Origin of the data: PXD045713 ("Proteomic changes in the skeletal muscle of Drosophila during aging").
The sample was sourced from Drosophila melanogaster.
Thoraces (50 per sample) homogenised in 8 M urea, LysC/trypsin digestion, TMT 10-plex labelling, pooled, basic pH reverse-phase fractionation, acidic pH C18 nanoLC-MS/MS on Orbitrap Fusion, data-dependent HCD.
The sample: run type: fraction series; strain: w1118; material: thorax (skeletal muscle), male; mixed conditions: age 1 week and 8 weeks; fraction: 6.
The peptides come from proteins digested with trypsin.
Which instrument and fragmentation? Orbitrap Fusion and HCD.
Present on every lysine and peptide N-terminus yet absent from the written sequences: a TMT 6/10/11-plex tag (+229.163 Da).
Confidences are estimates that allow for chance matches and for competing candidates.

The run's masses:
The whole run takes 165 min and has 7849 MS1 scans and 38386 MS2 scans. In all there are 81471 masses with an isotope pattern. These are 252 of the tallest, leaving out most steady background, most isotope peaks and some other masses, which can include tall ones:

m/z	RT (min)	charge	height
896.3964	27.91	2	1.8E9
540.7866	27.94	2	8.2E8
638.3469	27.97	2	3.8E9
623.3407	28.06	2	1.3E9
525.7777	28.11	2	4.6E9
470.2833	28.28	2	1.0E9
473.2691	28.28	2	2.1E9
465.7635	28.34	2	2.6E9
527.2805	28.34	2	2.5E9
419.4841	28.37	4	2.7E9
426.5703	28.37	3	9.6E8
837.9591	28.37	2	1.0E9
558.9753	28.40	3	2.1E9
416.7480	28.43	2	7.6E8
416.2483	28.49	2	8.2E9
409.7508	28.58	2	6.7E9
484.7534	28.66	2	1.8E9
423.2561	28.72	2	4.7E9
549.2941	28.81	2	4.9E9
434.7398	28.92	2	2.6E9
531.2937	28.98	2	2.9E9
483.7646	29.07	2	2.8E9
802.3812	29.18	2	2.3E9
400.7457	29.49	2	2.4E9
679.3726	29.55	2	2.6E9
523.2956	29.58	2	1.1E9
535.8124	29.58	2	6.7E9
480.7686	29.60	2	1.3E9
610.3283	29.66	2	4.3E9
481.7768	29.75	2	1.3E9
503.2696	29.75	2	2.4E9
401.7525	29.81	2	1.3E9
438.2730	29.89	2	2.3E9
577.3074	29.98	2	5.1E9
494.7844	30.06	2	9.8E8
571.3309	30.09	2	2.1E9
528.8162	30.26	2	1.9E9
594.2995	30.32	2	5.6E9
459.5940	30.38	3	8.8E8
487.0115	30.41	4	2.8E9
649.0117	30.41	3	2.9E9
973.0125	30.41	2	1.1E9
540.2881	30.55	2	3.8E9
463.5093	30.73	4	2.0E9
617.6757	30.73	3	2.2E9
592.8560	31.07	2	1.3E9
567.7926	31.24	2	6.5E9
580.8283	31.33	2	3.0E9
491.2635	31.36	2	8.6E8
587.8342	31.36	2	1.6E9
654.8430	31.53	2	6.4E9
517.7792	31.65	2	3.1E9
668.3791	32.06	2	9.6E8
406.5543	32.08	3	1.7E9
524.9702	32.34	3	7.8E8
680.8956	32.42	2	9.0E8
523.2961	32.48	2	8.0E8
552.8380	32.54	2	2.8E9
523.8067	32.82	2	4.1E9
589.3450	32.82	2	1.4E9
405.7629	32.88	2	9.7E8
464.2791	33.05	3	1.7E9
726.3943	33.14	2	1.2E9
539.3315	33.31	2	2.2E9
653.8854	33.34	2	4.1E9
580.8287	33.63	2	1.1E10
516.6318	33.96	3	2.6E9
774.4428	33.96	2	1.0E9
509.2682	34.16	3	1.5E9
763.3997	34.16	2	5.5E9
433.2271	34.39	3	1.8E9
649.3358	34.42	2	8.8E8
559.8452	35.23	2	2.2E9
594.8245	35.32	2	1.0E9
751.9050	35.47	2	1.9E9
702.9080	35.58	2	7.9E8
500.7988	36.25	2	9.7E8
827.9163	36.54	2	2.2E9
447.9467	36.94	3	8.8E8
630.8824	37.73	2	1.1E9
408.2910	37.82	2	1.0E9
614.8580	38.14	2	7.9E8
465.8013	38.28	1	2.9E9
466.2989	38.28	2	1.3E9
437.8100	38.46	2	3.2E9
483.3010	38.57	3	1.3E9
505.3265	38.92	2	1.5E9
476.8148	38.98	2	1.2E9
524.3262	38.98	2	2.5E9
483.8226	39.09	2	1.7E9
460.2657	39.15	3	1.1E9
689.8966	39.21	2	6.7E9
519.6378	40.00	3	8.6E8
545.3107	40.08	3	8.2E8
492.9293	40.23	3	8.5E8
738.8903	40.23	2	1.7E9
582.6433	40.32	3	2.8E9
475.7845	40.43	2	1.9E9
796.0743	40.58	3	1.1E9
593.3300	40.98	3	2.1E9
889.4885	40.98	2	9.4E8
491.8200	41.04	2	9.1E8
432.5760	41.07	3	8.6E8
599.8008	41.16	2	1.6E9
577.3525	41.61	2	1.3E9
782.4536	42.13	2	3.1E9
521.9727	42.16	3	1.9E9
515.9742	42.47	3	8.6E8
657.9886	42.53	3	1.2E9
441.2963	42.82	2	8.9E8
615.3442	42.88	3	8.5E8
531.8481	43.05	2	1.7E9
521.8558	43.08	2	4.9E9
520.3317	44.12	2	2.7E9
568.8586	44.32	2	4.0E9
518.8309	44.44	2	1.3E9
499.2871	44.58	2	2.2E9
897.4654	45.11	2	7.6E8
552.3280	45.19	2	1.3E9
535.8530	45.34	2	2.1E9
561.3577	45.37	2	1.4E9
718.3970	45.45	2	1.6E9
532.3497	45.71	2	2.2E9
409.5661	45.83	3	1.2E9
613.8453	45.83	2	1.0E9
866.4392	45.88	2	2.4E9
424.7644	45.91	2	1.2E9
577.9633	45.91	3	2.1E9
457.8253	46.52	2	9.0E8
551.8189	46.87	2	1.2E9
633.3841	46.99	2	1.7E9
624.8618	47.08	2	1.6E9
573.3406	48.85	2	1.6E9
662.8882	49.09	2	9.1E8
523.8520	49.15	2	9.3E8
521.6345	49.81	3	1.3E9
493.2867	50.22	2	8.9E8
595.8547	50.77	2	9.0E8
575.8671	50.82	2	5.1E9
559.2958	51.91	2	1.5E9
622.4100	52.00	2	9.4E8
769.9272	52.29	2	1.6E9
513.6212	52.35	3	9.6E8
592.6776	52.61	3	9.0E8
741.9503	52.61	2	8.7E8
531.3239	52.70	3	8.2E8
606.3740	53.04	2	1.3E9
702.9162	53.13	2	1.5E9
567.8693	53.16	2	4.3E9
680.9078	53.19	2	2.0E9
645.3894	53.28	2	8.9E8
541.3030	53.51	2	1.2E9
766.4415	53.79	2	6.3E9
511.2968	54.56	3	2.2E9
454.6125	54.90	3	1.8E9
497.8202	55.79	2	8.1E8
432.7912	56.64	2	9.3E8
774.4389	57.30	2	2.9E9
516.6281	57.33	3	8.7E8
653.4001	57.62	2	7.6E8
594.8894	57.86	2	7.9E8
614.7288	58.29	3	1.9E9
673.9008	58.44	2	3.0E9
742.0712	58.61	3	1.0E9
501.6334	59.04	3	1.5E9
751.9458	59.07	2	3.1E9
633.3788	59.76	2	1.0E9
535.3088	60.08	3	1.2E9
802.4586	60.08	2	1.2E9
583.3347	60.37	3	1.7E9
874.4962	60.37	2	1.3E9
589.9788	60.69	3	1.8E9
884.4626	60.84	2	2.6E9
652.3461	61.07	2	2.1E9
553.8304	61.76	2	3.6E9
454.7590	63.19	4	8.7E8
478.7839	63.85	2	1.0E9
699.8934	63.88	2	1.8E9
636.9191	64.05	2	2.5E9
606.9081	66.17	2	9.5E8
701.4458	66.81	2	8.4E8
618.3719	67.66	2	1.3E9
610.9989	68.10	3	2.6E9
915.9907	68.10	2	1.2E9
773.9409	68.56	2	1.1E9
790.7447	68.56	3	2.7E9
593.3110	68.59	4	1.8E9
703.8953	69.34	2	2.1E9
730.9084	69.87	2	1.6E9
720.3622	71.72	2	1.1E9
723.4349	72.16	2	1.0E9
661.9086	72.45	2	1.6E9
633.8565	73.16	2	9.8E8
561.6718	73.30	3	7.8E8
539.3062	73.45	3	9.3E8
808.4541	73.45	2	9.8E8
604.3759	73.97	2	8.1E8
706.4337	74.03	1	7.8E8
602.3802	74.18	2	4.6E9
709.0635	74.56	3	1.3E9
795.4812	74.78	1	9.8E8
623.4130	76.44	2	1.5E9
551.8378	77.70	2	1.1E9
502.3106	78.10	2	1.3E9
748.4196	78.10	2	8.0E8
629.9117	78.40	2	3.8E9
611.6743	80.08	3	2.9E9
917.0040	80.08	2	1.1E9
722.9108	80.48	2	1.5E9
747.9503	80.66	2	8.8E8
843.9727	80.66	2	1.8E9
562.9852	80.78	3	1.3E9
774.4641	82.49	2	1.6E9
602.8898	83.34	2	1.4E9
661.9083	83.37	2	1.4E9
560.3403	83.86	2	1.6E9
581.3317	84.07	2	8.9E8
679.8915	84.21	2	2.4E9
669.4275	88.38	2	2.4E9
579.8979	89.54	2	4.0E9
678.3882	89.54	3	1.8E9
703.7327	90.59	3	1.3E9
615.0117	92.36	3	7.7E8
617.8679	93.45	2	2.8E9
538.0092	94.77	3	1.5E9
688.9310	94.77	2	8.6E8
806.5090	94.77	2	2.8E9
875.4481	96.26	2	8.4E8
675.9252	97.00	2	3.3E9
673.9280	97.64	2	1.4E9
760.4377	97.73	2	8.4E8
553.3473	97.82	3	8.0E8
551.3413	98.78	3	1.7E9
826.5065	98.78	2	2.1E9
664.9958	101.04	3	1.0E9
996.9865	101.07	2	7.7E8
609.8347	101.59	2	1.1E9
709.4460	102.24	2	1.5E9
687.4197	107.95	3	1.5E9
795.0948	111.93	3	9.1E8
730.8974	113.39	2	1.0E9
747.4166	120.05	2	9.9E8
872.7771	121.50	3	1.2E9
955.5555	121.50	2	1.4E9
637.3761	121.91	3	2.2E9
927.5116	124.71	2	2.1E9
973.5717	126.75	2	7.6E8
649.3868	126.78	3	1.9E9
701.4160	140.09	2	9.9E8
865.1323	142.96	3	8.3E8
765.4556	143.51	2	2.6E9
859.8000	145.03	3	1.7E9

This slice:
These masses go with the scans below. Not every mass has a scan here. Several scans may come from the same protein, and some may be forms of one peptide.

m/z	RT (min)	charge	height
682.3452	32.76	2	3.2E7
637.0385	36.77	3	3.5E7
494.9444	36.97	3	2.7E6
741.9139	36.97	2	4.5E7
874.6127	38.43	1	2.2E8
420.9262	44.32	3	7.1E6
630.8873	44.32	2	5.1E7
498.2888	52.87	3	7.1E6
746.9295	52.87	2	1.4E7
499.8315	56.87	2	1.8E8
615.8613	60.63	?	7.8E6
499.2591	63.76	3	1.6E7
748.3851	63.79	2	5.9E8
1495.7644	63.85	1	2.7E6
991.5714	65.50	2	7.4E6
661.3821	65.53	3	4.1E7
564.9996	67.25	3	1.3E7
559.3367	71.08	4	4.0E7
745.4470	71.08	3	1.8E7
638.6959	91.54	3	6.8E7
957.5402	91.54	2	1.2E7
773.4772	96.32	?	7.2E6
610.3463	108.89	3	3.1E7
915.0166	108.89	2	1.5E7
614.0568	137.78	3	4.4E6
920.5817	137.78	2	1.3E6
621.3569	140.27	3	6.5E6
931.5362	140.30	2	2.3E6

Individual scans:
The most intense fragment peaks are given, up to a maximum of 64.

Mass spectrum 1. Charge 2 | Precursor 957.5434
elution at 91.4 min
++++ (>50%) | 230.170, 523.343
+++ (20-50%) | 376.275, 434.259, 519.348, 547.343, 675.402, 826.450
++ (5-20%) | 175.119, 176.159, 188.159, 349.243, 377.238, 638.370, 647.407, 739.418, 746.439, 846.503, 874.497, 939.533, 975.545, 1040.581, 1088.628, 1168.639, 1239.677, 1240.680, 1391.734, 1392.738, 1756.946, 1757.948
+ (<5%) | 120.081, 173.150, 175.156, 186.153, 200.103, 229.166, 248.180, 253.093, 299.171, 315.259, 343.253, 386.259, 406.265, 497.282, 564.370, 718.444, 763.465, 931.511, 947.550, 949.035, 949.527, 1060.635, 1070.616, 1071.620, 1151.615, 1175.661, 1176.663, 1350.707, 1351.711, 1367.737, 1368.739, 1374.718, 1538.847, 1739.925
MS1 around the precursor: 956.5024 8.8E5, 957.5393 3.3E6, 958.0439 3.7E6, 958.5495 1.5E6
Leading candidate: FGIQAQTISTDFK [very high]
From: Proteasome subunit beta type-3 (Prosbeta3, Q9XYN7)
Peak identities: 230.17 = cleaved tag, 523.34 = y2, 434.26 = b2, 675.40 = b4, 547.34 = b3, 376.28 = y1, 519.35 = a3, 826.45 = y5, 377.24 = b1, 874.50 = b6, 746.44 = b5, 975.55 = b7, 349.24 = a1, 1040.58 = y7, 638.37 = y3, 1392.74 = b11+i, 1240.68 = y9+i, 739.42 = y4, 647.41 = a4, 939.53 = y6, 1088.63 = b8, 1391.73 = b11, 1239.68 = y9, 846.50 = a6, 1168.64 = y8, 718.44 = a5, 1176.66 = b9+i, 1368.74 = y10+i, 947.55 = a7, 406.27 = a2, 1175.66 = b9, 1367.74 = y10, 1071.62 = b8-H2O+i, 1070.62 = b8-H2O, 1351.71 = y10-NH3+i, 1151.62 = y8-NH3, 1350.71 = y10-NH3, 1060.64 = a8, 299.17 = int GIQ, 1374.72 = b11-NH3, 200.10 = int QA, 120.08 = F immonium

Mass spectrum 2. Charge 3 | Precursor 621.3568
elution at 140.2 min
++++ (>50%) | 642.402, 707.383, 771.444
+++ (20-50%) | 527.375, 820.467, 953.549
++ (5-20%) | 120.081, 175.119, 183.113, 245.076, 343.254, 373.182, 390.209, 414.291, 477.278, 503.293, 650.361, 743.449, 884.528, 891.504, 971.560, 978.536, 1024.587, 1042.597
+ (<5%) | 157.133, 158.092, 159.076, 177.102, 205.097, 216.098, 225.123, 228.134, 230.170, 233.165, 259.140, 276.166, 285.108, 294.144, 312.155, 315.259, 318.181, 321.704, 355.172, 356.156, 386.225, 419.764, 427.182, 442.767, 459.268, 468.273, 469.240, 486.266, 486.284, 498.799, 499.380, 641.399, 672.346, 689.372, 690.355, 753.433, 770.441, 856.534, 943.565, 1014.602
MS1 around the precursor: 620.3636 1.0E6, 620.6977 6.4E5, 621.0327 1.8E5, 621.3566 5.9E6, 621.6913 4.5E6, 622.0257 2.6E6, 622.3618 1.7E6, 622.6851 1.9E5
Leading candidate: LAIDELSALGFLNTR [very high]
From: GM02445p (Dmel\CG11679, Q9VXQ8)
Peak identities: 771.44 = b5, 707.38 = y6, 642.40 = b4, 820.47 = y7, 953.55 = b7-H2O, 527.38 = b3, 650.36 = y5, 414.29 = b2, 978.54 = y9, 891.50 = y8, 503.29 = y4, 884.53 = b6, 743.45 = a5, 971.56 = b7, 390.21 = y3, 1024.59 = b8-H2O, 245.08 = int DE, 343.25 = b1, 175.12 = y1, 1042.60 = b8, 373.18 = y3-NH3, 120.08 = F immonium, 230.17 = cleaved tag, 259.14 = y2-NH3, 318.18 = int LGF, 276.17 = y2, 690.36 = y6-NH3, 856.53 = a6, 205.10 = int GF, 177.10 = int GF-CO, 216.10 = int NT, 499.38 = a3, 315.26 = a1, 486.27 = y4-NH3, 753.43 = b5-H2O, 158.09 = y1-NH3, 689.37 = y6-H2O, 228.13 = int LN, 159.08 = int SA, 943.57 = a7, 1014.60 = a8

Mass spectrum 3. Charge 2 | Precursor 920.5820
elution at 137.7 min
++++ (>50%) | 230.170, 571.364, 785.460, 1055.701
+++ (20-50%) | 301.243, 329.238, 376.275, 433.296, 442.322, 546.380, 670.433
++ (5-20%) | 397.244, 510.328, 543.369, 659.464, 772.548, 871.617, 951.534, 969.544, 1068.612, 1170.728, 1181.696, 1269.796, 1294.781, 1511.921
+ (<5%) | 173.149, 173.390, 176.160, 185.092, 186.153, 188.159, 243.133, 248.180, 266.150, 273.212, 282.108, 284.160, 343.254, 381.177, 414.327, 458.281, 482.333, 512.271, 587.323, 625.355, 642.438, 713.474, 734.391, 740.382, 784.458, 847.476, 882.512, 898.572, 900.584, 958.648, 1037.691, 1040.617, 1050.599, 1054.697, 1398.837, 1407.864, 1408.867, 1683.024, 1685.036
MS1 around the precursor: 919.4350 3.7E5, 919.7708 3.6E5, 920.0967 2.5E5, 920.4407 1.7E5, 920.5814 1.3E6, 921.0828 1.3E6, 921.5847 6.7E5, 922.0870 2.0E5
Leading candidate: VLEVDPSVLILGK [very high]
From: Cystathionine beta-synthase (Cbs, Q9VRD9)
Peak identities: 785.46 = b5, 230.17 = cleaved tag, 1055.70 = y8, 571.36 = b3, 329.24 = b1, 546.38 = y3, 433.30 = y2, 301.24 = a1, 442.32 = b2, 670.43 = b4, 376.28 = y1, 772.55 = y5, 659.46 = y4, 1181.70 = b9, 1170.73 = y9, 1068.61 = b8, 543.37 = a3, 397.24 = int PSVL, 969.54 = b7, 1294.78 = b10, 1511.92 = y12, 510.33 = int PSVLI, 1269.80 = y10, 871.62 = y6, 951.53 = b7-H2O, 1040.62 = a8, 284.16 = int PSV, 266.15 = int PSV-H2O, 642.44 = y4-NH3, 958.65 = y7, 1398.84 = y11, 1050.60 = b8-H2O, 414.33 = a2, 1037.69 = y8-H2O, 1408.87 = b11+i, 243.13 = int LE, 882.51 = b6, 185.09 = int PS, 1407.86 = b11

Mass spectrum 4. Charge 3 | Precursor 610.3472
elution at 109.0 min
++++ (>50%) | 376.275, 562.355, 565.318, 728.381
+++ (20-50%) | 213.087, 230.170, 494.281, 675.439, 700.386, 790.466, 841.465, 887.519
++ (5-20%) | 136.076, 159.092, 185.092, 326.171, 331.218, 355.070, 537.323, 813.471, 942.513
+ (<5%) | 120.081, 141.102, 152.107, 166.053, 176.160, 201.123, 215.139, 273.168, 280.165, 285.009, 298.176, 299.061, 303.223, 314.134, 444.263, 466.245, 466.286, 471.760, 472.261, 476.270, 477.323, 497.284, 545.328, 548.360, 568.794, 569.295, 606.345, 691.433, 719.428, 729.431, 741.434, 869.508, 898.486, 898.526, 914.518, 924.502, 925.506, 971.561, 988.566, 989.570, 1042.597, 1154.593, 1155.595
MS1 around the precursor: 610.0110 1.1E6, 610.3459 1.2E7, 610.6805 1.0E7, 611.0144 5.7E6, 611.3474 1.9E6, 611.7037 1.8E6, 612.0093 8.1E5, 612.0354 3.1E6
Leading candidate: TYAYLTPDLWK [very high]
From: Small ribosomal subunit protein uS5 (RpS2, P31009)
Peak identities: 728.38 = b4, 565.32 = b3, 562.36 = y2, 376.28 = y1, 213.09 = int PD, 841.47 = b5, 675.44 = y3, 887.52 = y5, 230.17 = cleaved tag, 790.47 = y4, 494.28 = b2, 700.39 = a4, 136.08 = Y immonium, 942.51 = b6, 185.09 = int PD-CO, 331.22 = b1, 326.17 = int PDL, 537.32 = a3, 159.09 = W immonium, 813.47 = a5, 314.13 = int TPD, 444.26 = y5(2+), 1155.60 = b8+i, 466.29 = a2, 925.51 = b6-H2O+i, 914.52 = a6, 215.14 = int LT, 924.50 = b6-H2O, 273.17 = y2-NH3(2+), 1154.59 = b8, 303.22 = a1, 545.33 = y2-NH3, 869.51 = y5-H2O, 989.57 = y6+i, 476.27 = b2-H2O, 988.57 = y6

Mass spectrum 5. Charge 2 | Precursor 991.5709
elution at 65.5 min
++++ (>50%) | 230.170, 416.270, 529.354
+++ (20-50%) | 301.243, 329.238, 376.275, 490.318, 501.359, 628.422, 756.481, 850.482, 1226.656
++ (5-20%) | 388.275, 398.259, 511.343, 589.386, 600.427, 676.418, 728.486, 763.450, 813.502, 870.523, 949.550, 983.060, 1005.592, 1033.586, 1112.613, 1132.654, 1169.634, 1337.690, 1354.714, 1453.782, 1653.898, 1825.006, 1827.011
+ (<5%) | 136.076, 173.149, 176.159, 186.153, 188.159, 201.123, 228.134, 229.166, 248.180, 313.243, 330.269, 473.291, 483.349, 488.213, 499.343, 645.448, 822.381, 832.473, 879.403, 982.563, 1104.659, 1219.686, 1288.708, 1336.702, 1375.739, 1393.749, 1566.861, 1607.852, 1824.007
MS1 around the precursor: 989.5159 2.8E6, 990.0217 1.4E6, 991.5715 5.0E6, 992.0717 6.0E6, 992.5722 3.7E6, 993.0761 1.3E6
Leading candidate: VSIVQGGYVSSSVNK [very high]
From: Coronin (coro, A0A0B4KEJ7)
Peak identities: 230.17 = cleaved tag, 416.27 = b2, 529.35 = b3, 628.42 = b4, 850.48 = y6, 329.24 = b1, 490.32 = y2, 756.48 = b5, 301.24 = a1, 376.28 = y1, 1226.66 = y10, 501.36 = a3, 1033.59 = b8, 763.45 = y5, 676.42 = y4, 949.55 = y7, 870.52 = b7, 1354.71 = y11, 589.39 = y3, 1132.65 = b9, 511.34 = b3-H2O, 1453.78 = y12, 1005.59 = a8, 813.50 = b6, 1169.63 = y9, 1337.69 = y11-NH3, 983.06 = p-NH3(2+), 600.43 = a4, 1112.61 = y8, 728.49 = a5, 1653.90 = y14, 388.28 = a2, 398.26 = b2-H2O, 473.29 = y2-NH3, 1219.69 = b10, 982.56 = p-H2O(2+), 136.08 = Y immonium, 1393.75 = b12, 201.12 = int SI, 1566.86 = y13, 1336.70 = y11-H2O, 1375.74 = b12-H2O, 832.47 = y6-H2O, 228.13 = int VQ, 1288.71 = b11-H2O, 1104.66 = a9

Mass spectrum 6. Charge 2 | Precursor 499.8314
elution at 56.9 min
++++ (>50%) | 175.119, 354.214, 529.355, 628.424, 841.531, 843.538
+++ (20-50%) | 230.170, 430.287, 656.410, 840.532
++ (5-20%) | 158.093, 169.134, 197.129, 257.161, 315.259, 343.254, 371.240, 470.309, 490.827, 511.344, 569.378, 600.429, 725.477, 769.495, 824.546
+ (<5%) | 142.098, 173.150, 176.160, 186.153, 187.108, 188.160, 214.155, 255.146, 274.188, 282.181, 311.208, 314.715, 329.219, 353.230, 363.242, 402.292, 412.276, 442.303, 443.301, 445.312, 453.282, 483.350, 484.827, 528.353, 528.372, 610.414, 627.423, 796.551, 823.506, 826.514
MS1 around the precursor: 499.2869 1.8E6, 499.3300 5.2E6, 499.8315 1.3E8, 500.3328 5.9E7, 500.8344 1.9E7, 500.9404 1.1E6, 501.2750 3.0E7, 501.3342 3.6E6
Leading candidate: LSVVPVR [very high]
From: Small ribosomal subunit protein uS5 (RpS2, P31009)
Peak identities: 628.42 = b4, 175.12 = y1, 529.36 = b3, 354.21 = y3-NH3, 230.17 = cleaved tag, 656.41 = y6, 430.29 = b2, 343.25 = b1, 371.24 = y3, 315.26 = a1, 169.13 = int VP-CO, 197.13 = int VP, 824.55 = b6, 600.43 = a4, 257.16 = y2-NH3, 511.34 = b3-H2O, 569.38 = y5, 158.09 = y1-NH3, 470.31 = y4, 725.48 = b5, 490.83 = p-H2O(2+), 453.28 = y4-NH3, 796.55 = a6, 412.28 = b2-H2O, 402.29 = a2, 187.11 = int SV, 274.19 = y2, 353.23 = y3-H2O, 610.41 = b4-H2O

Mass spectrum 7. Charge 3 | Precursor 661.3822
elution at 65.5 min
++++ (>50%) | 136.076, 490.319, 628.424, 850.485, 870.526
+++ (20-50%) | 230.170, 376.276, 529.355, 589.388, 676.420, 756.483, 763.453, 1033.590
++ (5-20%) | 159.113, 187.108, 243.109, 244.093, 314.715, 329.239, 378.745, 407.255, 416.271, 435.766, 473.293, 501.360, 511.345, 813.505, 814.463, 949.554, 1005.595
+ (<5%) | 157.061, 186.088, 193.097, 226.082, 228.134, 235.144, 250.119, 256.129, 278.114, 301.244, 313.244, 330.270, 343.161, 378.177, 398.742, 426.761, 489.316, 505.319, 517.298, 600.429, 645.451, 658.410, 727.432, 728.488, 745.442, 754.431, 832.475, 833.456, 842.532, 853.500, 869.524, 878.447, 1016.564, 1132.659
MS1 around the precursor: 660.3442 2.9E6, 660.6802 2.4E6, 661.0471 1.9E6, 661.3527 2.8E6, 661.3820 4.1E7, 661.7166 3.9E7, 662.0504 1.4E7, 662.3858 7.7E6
The same neutral mass as scan 5, at another charge and at about the same time. Shared peaks include scan 5's b9, y1, y2, y3, y4, y5, y6 and y7.
Leading candidate: VSIVQGGYVSSSVNK [very high]
From: Coronin (coro, A0A0B4KEJ7)
Peak identities: 870.53 = b7, 490.32 = y2, 136.08 = Y immonium, 628.42 = b4, 850.49 = y6, 529.36 = b3, 1033.59 = b8, 230.17 = cleaved tag, 589.39 = y3, 756.48 = b5, 376.28 = y1, 676.42 = y4, 763.45 = y5, 1005.60 = a8, 813.51 = b6, 416.27 = b2, 473.29 = y2-NH3, 949.55 = y7, 329.24 = b1, 501.36 = a3, 187.11 = int VS, 511.35 = b3-H2O, 159.11 = int VS-CO, 243.11 = int QGG, 832.48 = y6-H2O, 186.09 = int QG, 853.50 = b7-NH3, 842.53 = a7, 1132.66 = b9, 728.49 = a5, 600.43 = a4, 278.11 = int GGY, 228.13 = int VQ, 301.24 = a1, 833.46 = y6-NH3, 745.44 = y5-H2O, 658.41 = y4-H2O, 1016.56 = b8-NH3

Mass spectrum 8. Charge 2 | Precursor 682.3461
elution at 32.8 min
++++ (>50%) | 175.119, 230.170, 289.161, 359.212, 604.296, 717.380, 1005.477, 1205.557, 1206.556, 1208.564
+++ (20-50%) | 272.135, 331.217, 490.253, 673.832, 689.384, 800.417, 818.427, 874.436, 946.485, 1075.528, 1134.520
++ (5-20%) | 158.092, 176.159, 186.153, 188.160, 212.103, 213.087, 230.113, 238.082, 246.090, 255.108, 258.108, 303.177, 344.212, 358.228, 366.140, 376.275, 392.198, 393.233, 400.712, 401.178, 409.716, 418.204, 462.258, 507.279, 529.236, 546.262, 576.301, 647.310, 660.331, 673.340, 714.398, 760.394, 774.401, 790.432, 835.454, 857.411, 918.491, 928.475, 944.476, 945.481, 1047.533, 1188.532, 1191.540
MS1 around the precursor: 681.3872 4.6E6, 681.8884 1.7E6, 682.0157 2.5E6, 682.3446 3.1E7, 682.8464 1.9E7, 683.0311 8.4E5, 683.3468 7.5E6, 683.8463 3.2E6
Leading candidate: EMNLTQENR [very high]
From: small monomeric GTPase (Rap2l, O96692)
Peak identities: 604.30 = b3, 230.17 = cleaved tag, 289.16 = y2, 717.38 = b4, 359.21 = b1, 175.12 = y1, 1005.48 = y8, 818.43 = b5, 331.22 = a1, 490.25 = b2, 272.14 = y2-NH3, 673.83 = p-NH3(2+), 689.38 = a4, 946.49 = b6, 874.44 = y7, 800.42 = b5-H2O, 1075.53 = b7, 647.31 = y5, 760.39 = y6, 673.34 = p-H2O(2+), 158.09 = y1-NH3, 576.30 = a3, 230.11 = int TQ, 546.26 = y4, 857.41 = y7-NH3, 462.26 = a2, 928.48 = b6-H2O, 918.49 = a6, 418.20 = y3, 790.43 = a5, 1047.53 = a7, 212.10 = int TQ-H2O, 246.09 = int MN, 529.24 = y4-NH3, 401.18 = y3-NH3, 258.11 = int QE

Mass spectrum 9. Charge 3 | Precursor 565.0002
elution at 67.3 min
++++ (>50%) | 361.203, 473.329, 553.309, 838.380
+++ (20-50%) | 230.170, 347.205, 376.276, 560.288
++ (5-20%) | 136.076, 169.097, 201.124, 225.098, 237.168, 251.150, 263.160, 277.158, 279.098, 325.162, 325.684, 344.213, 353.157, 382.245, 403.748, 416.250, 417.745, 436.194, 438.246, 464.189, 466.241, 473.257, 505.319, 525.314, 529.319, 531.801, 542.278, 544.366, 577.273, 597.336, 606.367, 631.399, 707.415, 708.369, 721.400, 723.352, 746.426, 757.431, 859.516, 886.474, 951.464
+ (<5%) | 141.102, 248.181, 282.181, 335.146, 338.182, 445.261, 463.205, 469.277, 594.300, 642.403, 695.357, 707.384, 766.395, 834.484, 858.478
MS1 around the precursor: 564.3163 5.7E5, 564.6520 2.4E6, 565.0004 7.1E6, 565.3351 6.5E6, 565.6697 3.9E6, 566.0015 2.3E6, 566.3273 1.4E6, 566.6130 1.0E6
Leading candidate: WHPAILDSAPK [very high]
From: Probable oligoribonuclease (CG10214, Q9VCI0)
Peak identities: 473.33 = y2, 553.31 = b2, 361.20 = b4(2+), 376.28 = y1, 230.17 = cleaved tag, 631.40 = y4, 417.75 = b5(2+), 746.43 = y5, 416.25 = b1, 325.68 = b3(2+), 237.17 = y2(2+), 277.16 = b2(2+), 721.40 = b4, 525.31 = a2, 859.52 = y6, 531.80 = b7(2+), 544.37 = y3, 282.18 = int PAI, 834.48 = b5

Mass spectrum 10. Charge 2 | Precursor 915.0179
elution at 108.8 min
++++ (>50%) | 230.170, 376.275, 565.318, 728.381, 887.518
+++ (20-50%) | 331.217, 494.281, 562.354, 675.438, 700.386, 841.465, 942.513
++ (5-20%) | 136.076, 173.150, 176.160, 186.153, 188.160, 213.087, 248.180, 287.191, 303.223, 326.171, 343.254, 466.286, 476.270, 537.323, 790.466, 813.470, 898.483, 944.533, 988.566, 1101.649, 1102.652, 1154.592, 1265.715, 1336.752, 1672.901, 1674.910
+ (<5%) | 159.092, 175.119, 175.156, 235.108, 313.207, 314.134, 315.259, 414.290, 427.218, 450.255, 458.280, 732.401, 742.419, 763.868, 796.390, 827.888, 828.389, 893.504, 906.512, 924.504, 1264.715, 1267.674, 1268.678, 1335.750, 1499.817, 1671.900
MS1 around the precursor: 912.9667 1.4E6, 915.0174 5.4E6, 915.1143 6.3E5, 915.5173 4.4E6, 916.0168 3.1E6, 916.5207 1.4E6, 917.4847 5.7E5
Same neutral mass as scan 4, at another charge and at about the same time. Recurring here: that scan's b6, b8, y1, y2, y3, y4, y5 and y6.
Leading candidate: TYAYLTPDLWK [very high]
From: Small ribosomal subunit protein uS5 (RpS2, P31009)
Peak identities: 230.17 = cleaved tag, 565.32 = b3, 728.38 = b4, 887.52 = y5, 376.28 = y1, 675.44 = y3, 494.28 = b2, 331.22 = b1, 841.47 = b5, 562.35 = y2, 942.51 = b6, 700.39 = a4, 988.57 = y6, 303.22 = a1, 537.32 = a3, 466.29 = a2, 1154.59 = b8, 1102.65 = y7+i, 1101.65 = y7, 326.17 = int PDL, 213.09 = int PD, 813.47 = a5, 476.27 = b2-H2O, 790.47 = y4, 136.08 = Y immonium, 1264.72 = y8, 159.09 = W immonium, 924.50 = b6-H2O, 314.13 = int TPD, 1268.68 = b9+i, 1335.75 = y9, 235.11 = int YA, 1267.67 = b9, 427.22 = int LTPD

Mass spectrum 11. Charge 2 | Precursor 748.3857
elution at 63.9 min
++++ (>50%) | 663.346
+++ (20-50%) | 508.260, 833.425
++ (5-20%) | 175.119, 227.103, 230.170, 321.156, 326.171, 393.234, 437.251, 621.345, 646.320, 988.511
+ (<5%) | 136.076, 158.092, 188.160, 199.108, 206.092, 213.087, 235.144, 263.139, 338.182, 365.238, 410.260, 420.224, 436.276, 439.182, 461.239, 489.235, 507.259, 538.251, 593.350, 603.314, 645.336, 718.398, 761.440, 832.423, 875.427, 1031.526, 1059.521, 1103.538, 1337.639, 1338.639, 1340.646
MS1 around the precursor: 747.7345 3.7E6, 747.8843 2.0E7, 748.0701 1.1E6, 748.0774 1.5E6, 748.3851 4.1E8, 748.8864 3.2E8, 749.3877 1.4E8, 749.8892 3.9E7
Leading candidate: YDLPDPEVYR [very high]
From: RE20510p (tmn, Q8I0D4)
Peak identities: 663.35 = y5, 508.26 = b2, 833.43 = b5, 621.35 = b3, 230.17 = cleaved tag, 175.12 = y1, 227.10 = int PE, 437.25 = y3, 326.17 = int DLP, 988.51 = y8, 393.23 = b1, 646.32 = y5-NH3, 321.16 = y2-NH3, 1059.52 = b7, 365.24 = a1, 593.35 = a3, 875.43 = y7, 136.08 = Y immonium, 338.18 = y2, 420.22 = y3-NH3, 158.09 = y1-NH3, 199.11 = int PE-CO, 718.40 = b4, 213.09 = int PD, 235.14 = int VY-CO, 489.24 = int PEVY, 439.18 = int PDPE, 645.34 = y5-H2O, 1103.54 = y9, 263.14 = int VY, 1031.53 = a7, 538.25 = int PDPEV

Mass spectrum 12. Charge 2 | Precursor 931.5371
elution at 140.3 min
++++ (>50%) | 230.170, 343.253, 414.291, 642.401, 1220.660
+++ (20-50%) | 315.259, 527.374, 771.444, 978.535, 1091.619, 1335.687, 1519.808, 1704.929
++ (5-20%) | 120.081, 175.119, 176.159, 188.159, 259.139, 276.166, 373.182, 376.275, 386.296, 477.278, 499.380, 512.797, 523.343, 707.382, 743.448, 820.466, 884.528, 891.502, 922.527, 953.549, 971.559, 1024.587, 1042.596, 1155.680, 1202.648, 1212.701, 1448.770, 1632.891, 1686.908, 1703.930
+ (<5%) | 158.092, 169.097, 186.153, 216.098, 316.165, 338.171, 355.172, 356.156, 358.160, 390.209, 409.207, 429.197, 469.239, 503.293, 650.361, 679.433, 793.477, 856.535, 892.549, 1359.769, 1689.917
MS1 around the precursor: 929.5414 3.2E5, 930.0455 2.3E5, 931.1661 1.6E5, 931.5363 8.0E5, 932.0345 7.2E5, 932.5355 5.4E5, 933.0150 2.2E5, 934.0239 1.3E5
Same neutral mass as scan 2, in a different charge state and at about the same time. Shared peaks include that scan's y2, y3, y4, y5, y6, y7, y8 and y9.
Leading candidate: LAIDELSALGFLNTR [very high]
From: GM02445p (Dmel\CG11679, Q9VXQ8)
Peak identities: 230.17 = cleaved tag, 414.29 = b2, 343.25 = b1, 1220.66 = y11, 642.40 = b4, 771.44 = b5, 315.26 = a1, 1519.81 = y14, 1335.69 = y12, 1091.62 = y10, 527.37 = b3, 978.54 = y9, 175.12 = y1, 971.56 = b7, 1042.60 = b8, 1448.77 = y13, 884.53 = b6, 707.38 = y6, 373.18 = y3-NH3, 386.30 = a2, 1212.70 = b10, 1024.59 = b8-H2O, 1155.68 = b9, 120.08 = F immonium, 953.55 = b7-H2O, 820.47 = y7, 891.50 = y8, 922.53 = p-H2O(2+), 1202.65 = y11-H2O, 743.45 = a5, 499.38 = a3, 276.17 = y2, 259.14 = y2-NH3, 503.29 = y4, 390.21 = y3, 1359.77 = b11, 216.10 = int NT, 358.16 = int IDE, 158.09 = y1-NH3, 856.54 = a6, 650.36 = y5, 429.20 = int AIDE

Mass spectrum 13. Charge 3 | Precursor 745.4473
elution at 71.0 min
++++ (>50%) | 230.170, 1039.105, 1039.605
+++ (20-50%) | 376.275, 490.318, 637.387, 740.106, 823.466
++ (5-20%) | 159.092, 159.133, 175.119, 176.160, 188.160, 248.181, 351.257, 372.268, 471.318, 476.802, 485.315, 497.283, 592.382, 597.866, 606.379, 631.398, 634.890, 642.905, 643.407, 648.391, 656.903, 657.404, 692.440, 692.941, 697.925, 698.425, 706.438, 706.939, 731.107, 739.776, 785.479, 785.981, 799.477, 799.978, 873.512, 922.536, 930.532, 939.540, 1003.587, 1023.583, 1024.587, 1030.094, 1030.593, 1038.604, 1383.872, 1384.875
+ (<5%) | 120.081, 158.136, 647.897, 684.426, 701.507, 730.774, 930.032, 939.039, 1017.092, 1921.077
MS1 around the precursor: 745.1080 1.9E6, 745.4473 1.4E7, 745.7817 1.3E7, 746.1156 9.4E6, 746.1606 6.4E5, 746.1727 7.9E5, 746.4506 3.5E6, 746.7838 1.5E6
Leading candidate: KRPELETVWFNK [very high]
From: Sideroflexin-1-3 (Sfxn1-3, Q9VN13)
Peak identities: 230.17 = cleaved tag, 637.39 = y3, 490.32 = y2, 823.47 = y4, 376.28 = y1, 799.98 = b9(2+)+i, 706.94 = b8(2+)+i, 657.40 = b7(2+)+i, 606.38 = b6(2+), 656.90 = b7(2+), 485.32 = b4(2+), 706.44 = b8(2+), 159.09 = W immonium, 739.78 = p-NH3(3+), 648.39 = b7-NH3(2+), 597.87 = b6-NH3(2+), 799.48 = b9(2+), 698.43 = b8-NH3(2+)+i, 1024.59 = y6+i, 1023.58 = y6, 697.93 = b8-NH3(2+), 372.27 = b2(2+), 922.54 = y5, 476.80 = b4-NH3(2+), 647.90 = b7-H2O(2+), 120.08 = F immonium, 930.03 = b11(2+)

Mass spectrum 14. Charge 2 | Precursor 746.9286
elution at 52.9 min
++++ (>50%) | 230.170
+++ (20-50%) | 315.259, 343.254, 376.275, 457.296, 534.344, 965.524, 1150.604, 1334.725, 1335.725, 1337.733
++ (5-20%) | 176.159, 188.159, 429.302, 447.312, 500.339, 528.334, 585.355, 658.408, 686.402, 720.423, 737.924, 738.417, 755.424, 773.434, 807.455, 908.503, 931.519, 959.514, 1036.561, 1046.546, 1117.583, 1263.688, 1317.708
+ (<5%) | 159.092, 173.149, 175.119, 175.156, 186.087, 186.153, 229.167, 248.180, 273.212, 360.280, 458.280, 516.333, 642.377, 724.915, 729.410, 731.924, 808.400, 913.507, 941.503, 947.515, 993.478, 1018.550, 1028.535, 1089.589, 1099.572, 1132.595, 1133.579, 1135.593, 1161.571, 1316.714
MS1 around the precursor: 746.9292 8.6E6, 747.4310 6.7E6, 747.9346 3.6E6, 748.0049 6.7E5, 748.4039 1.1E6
Leading candidate: LNAGTSWSAK [very high]
From: RE18634p (Nrx, Q6NN26)
Peak identities: 230.17 = cleaved tag, 376.28 = y1, 457.30 = b2, 343.25 = b1, 534.34 = y3, 315.26 = a1, 1150.60 = y9, 965.52 = y7, 447.31 = y2, 773.43 = b6, 807.46 = y5, 720.42 = y4, 738.42 = p-NH3(2+), 686.40 = b5, 528.33 = b3, 1046.55 = b8, 585.36 = b4, 500.34 = a3, 1036.56 = y8, 959.51 = b7, 737.92 = p-H2O(2+), 931.52 = a7, 908.50 = y6, 658.41 = a5, 1117.58 = b9, 429.30 = a2, 755.42 = b6-H2O, 1018.55 = y8-H2O, 941.50 = b7-H2O, 1028.54 = b8-H2O, 1099.57 = b9-H2O, 1133.58 = y9-NH3, 159.09 = W immonium, 1089.59 = a9, 186.09 = int NA, 947.52 = y7-H2O, 516.33 = y3-H2O, 1132.60 = y9-H2O

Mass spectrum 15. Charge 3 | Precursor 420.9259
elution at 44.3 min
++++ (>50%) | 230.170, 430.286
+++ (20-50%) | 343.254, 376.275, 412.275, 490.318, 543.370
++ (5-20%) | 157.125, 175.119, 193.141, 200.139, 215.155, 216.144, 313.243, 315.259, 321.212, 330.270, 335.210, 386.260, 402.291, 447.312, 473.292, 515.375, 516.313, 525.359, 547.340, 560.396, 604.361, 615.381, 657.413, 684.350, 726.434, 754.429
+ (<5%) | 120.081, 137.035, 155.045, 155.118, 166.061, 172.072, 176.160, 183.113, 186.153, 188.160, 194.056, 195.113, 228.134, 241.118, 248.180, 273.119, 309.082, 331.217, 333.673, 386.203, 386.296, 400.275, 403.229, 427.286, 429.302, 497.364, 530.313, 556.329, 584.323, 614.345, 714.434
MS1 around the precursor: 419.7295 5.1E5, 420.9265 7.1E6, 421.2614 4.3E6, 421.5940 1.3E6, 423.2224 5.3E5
Leading candidate: LSLNGGNK [very high]
From: RE18634p (Nrx, Q6NN26)
Peak identities: 230.17 = cleaved tag, 430.29 = b2, 376.28 = y1, 343.25 = b1, 543.37 = b3, 412.28 = b2-H2O, 490.32 = y2, 473.29 = y2-NH3, 315.26 = a1, 402.29 = a2, 515.38 = a3, 604.36 = y4, 200.14 = int LN-CO, 547.34 = y3, 657.41 = b4, 754.43 = b6-NH3, 525.36 = b3-H2O, 172.07 = int NG, 530.31 = y3-NH3, 228.13 = int LN, 714.43 = b5

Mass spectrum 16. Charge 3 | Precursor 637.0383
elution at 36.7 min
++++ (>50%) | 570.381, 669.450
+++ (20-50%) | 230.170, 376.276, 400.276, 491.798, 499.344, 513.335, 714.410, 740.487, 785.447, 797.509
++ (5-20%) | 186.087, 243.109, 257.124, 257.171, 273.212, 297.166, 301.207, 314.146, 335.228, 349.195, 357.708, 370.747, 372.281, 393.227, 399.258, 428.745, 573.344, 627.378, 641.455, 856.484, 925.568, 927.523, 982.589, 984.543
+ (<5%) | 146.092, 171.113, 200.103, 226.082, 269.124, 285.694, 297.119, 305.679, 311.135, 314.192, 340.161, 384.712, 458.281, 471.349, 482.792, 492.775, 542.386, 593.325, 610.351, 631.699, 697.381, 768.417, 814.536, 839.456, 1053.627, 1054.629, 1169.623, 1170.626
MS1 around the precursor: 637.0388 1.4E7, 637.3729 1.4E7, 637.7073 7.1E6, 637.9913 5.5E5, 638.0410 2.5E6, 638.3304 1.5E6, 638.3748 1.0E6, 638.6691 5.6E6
Leading candidate: AVVAVAGQGAAASNHK [very high]
From: AT02348p (UQCR-C2, Q9VV75)
Peak identities: 570.38 = b4, 669.45 = b5, 376.28 = y1, 499.34 = b3, 740.49 = b6, 230.17 = cleaved tag, 513.34 = y2, 714.41 = y4, 785.45 = y5, 400.28 = b2, 797.51 = b7, 856.48 = y6, 627.38 = y3, 301.21 = b1, 257.17 = y2(2+), 984.54 = y8, 186.09 = int GQ, 257.12 = int AGQ, 393.23 = y5(2+), 243.11 = int GQG, 357.71 = y4(2+), 428.75 = y6(2+), 641.46 = a5, 982.59 = b9, 349.20 = y4-NH3(2+), 314.15 = int AGQG, 273.21 = a1, 372.28 = a2, 925.57 = b8, 927.52 = y7, 314.19 = y3(2+), 492.78 = y8(2+), 697.38 = y4-NH3, 200.10 = int GAA, 610.35 = y3-NH3, 1054.63 = b10+i, 768.42 = y5-NH3, 1053.63 = b10, 471.35 = a3, 1170.63 = y10+i, 1169.62 = y10, 542.39 = a4, 839.46 = y6-NH3, 171.11 = int VA, 305.68 = y3-NH3(2+), 384.71 = y5-NH3(2+)

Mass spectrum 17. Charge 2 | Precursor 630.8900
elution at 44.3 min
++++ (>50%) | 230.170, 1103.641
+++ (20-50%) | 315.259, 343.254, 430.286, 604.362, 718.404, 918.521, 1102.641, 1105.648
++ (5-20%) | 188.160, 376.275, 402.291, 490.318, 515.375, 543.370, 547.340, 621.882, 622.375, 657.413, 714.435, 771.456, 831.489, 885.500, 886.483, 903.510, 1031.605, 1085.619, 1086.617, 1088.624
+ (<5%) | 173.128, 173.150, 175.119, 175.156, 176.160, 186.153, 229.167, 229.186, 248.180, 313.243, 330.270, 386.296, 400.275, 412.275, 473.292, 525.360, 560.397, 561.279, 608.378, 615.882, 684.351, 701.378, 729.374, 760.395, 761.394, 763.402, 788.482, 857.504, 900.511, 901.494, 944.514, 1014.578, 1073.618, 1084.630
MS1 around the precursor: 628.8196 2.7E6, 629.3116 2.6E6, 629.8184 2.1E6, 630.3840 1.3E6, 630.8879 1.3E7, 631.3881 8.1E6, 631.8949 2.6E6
The same neutral mass as scan 15, at another charge and at about the same time. Recurring here: that scan's b2, b3, b4, b5, y1, y2, y3 and y4.
Leading candidate: LSLNGGNK [very high]
From: RE18634p (Nrx, Q6NN26)
Peak identities: 230.17 = cleaved tag, 918.52 = y7, 343.25 = b1, 430.29 = b2, 718.40 = y5, 315.26 = a1, 604.36 = y4, 622.38 = p-NH3(2+), 376.28 = y1, 657.41 = b4, 831.49 = y6, 543.37 = b3, 547.34 = y3, 515.38 = a3, 885.50 = b7, 490.32 = y2, 621.88 = p-H2O(2+), 714.44 = b5, 771.46 = b6, 402.29 = a2, 701.38 = y5-NH3, 901.49 = y7-NH3, 412.28 = b2-H2O, 525.36 = b3-H2O, 857.50 = a7, 473.29 = y2-NH3, 900.51 = y7-H2O

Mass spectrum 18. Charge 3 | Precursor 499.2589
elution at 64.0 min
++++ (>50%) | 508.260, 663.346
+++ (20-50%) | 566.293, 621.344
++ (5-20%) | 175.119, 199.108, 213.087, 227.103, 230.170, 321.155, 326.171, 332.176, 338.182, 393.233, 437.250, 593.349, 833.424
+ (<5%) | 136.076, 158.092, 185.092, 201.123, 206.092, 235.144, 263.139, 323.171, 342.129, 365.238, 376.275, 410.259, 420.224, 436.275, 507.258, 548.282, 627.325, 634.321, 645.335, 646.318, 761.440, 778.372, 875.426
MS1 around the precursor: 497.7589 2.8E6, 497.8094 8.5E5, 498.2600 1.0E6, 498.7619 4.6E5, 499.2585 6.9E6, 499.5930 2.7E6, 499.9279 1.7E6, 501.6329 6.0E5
Same neutral mass as scan 11, at another charge and at about the same time. Shared peaks include that scan's b2, b3, b5, y1, y2, y3, y5 and y7.
Leading candidate: YDLPDPEVYR [very high]
From: RE20510p (tmn, Q8I0D4)
Peak identities: 508.26 = b2, 663.35 = y5, 621.34 = b3, 566.29 = y4, 437.25 = y3, 213.09 = int PD, 227.10 = int PE, 833.42 = b5, 175.12 = y1, 593.35 = a3, 230.17 = cleaved tag, 332.18 = y5(2+), 321.16 = y2-NH3, 199.11 = int PE-CO, 393.23 = b1, 326.17 = int DLP, 338.18 = y2, 185.09 = int PD-CO, 548.28 = y4-H2O, 646.32 = y5-NH3, 136.08 = Y immonium, 778.37 = y6, 365.24 = a1, 158.09 = y1-NH3, 235.14 = int VY-CO, 420.22 = y3-NH3, 875.43 = y7, 263.14 = int VY, 323.17 = y5-H2O(2+), 645.34 = y5-H2O, 342.13 = int DPE

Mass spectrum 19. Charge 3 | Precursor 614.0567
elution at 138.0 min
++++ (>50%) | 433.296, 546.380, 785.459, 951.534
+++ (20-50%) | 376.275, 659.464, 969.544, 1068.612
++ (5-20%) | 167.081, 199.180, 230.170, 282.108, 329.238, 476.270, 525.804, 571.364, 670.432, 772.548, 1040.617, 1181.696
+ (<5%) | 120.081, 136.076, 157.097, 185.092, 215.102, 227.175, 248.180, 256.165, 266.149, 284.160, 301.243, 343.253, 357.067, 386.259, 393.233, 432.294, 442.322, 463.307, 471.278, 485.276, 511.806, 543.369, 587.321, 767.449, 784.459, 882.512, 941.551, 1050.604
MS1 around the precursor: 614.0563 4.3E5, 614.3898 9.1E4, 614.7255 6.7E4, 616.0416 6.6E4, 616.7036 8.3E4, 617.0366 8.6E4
Same neutral mass as scan 3, in a different charge state and at about the same time. Recurring here: that scan's b7, b8, b9, y1, y2, y3, y4 and y5.
Leading candidate: VLEVDPSVLILGK [very high]
From: Cystathionine beta-synthase (Cbs, Q9VRD9)
Peak identities: 433.30 = y2, 785.46 = b5, 546.38 = y3, 951.53 = b7-H2O, 969.54 = b7, 1068.61 = b8, 659.46 = y4, 376.28 = y1, 571.36 = b3, 670.43 = b4, 230.17 = cleaved tag, 167.08 = int PS-H2O, 772.55 = y5, 1181.70 = b9, 199.18 = int LI-CO, 329.24 = b1, 1040.62 = a8, 442.32 = b2, 1050.60 = b8-H2O, 266.15 = int PSV-H2O, 227.18 = int LI, 185.09 = int PS, 941.55 = a7, 157.10 = int PS-CO, 301.24 = a1, 767.45 = b5-H2O, 215.10 = int VD, 284.16 = int PSV, 882.51 = b6, 543.37 = a3

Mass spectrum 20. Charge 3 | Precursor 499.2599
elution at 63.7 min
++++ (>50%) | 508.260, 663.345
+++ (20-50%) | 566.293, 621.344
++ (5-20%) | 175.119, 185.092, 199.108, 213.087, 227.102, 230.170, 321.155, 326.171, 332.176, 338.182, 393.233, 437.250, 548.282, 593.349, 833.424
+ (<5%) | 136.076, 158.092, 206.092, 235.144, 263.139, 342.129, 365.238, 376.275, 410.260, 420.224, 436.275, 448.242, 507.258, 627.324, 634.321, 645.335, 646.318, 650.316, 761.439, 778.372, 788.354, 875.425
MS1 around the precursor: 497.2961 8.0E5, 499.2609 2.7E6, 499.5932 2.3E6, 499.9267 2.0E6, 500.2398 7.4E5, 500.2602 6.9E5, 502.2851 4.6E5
The same neutral mass as scan 11, at another charge and at about the same time. Shared peaks include that scan's b2, b3, b5, y1, y2, y3, y5 and y7.
Leading candidate: YDLPDPEVYR [very high]
From: RE20510p (tmn, Q8I0D4)
Peak identities: 508.26 = b2, 663.35 = y5, 621.34 = b3, 566.29 = y4, 437.25 = y3, 213.09 = int PD, 833.42 = b5, 227.10 = int PE, 175.12 = y1, 593.35 = a3, 230.17 = cleaved tag, 332.18 = y5(2+), 321.16 = y2-NH3, 199.11 = int PE-CO, 393.23 = b1, 326.17 = int DLP, 338.18 = y2, 548.28 = y4-H2O, 185.09 = int PD-CO, 646.32 = y5-NH3, 136.08 = Y immonium, 778.37 = y6, 365.24 = a1, 158.09 = y1-NH3, 420.22 = y3-NH3, 235.14 = int VY-CO, 263.14 = int VY, 875.43 = y7, 342.13 = int DPE, 645.34 = y5-H2O

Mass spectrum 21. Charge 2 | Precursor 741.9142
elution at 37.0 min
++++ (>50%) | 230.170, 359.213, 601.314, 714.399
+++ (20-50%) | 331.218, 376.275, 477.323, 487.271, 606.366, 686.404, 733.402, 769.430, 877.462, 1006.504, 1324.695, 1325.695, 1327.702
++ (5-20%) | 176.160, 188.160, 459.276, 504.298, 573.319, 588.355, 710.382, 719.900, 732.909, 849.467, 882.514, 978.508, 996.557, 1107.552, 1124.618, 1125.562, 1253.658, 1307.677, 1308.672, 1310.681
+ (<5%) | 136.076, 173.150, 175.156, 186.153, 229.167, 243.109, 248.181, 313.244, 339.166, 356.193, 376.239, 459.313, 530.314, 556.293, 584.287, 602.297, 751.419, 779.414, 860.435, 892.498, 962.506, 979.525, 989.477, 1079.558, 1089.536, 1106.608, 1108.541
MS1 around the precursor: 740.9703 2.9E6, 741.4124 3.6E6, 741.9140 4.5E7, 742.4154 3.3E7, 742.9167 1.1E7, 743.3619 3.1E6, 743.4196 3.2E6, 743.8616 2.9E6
Leading candidate: EQNLYETK [very high]
From: GM02445p (Dmel\CG11679, Q9VXQ8)
Peak identities: 230.17 = cleaved tag, 601.31 = b3, 714.40 = b4, 359.21 = b1, 477.32 = y2, 769.43 = y4, 606.37 = y3, 376.28 = y1, 877.46 = b5, 487.27 = b2, 1006.50 = b6, 686.40 = a4, 331.22 = a1, 733.40 = p-NH3(2+), 882.51 = y5, 573.32 = a3, 996.56 = y6, 459.28 = a2, 1124.62 = y7, 849.47 = a5, 732.91 = p-H2O(2+), 1107.55 = b7, 978.51 = a6, 588.36 = y3-H2O, 243.11 = int QN, 979.53 = y6-NH3, 356.19 = int QNL, 989.48 = b6-NH3, 136.08 = Y immonium, 751.42 = y4-H2O, 1079.56 = a7, 1106.61 = y7-H2O, 459.31 = y2-H2O, 860.44 = b5-NH3, 584.29 = b3-NH3, 1089.54 = b7-H2O

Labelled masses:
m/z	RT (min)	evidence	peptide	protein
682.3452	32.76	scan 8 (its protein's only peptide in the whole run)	EMNLTQENR	Rap2l (rests on one peptide)
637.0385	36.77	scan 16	AVVAVAGQGAAASNHK	UQCR-C2
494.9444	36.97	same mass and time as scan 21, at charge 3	EQNLYETK	GM02445p (Q9VXQ8)
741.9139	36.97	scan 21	EQNLYETK	GM02445p (Q9VXQ8)
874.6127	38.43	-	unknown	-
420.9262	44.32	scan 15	LSLNGGNK	Nrx
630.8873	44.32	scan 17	LSLNGGNK	Nrx
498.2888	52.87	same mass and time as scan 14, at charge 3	LNAGTSWSAK	Nrx
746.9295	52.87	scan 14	LNAGTSWSAK	Nrx
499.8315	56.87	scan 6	LSVVPVR	RpS2
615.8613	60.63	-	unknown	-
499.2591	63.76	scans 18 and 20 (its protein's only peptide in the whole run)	YDLPDPEVYR	tmn (rests on one peptide)
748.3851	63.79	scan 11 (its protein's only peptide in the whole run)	YDLPDPEVYR	tmn (rests on one peptide)
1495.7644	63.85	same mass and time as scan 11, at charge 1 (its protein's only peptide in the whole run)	YDLPDPEVYR	tmn (rests on one peptide)
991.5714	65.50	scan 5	VSIVQGGYVSSSVNK	coro
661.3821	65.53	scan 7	VSIVQGGYVSSSVNK	coro
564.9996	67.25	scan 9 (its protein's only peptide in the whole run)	WHPAILDSAPK	CG10214 (rests on one peptide)
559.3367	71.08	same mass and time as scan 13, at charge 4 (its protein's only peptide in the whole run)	KRPELETVWFNK	Sfxn1-3 (rests on one peptide)
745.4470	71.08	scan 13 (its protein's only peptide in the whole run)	KRPELETVWFNK	Sfxn1-3 (rests on one peptide)
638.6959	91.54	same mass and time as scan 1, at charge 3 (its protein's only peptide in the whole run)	FGIQAQTISTDFK	Prosbeta3 (rests on one peptide)
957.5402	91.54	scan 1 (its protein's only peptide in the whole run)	FGIQAQTISTDFK	Prosbeta3 (rests on one peptide)
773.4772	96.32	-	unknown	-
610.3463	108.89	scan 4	TYAYLTPDLWK	RpS2
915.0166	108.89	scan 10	TYAYLTPDLWK	RpS2
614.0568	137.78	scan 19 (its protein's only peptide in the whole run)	VLEVDPSVLILGK	Cbs (rests on one peptide)
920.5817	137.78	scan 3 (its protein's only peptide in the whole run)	VLEVDPSVLILGK	Cbs (rests on one peptide)
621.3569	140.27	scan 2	LAIDELSALGFLNTR	GM02445p (Q9VXQ8)
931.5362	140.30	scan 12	LAIDELSALGFLNTR	GM02445p (Q9VXQ8)

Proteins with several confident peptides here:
- Scans 2, 12 and 21: 2 peptides of GM02445p (Dmel\CG11679, Q9VXQ8). These scans cover residues 88-102 and 121-128 of its 420 residues.
- Scans 4, 6 and 10: 2 peptides of Small ribosomal subunit protein uS5 (RpS2, P31009). These scans cover residues 143-149 and 230-240 of its 267 residues.
- Scans 14, 15 and 17: 2 peptides of RE18634p (Nrx, Q6NN26). These scans cover residues 73-82 and 845-852 of its 1284 residues.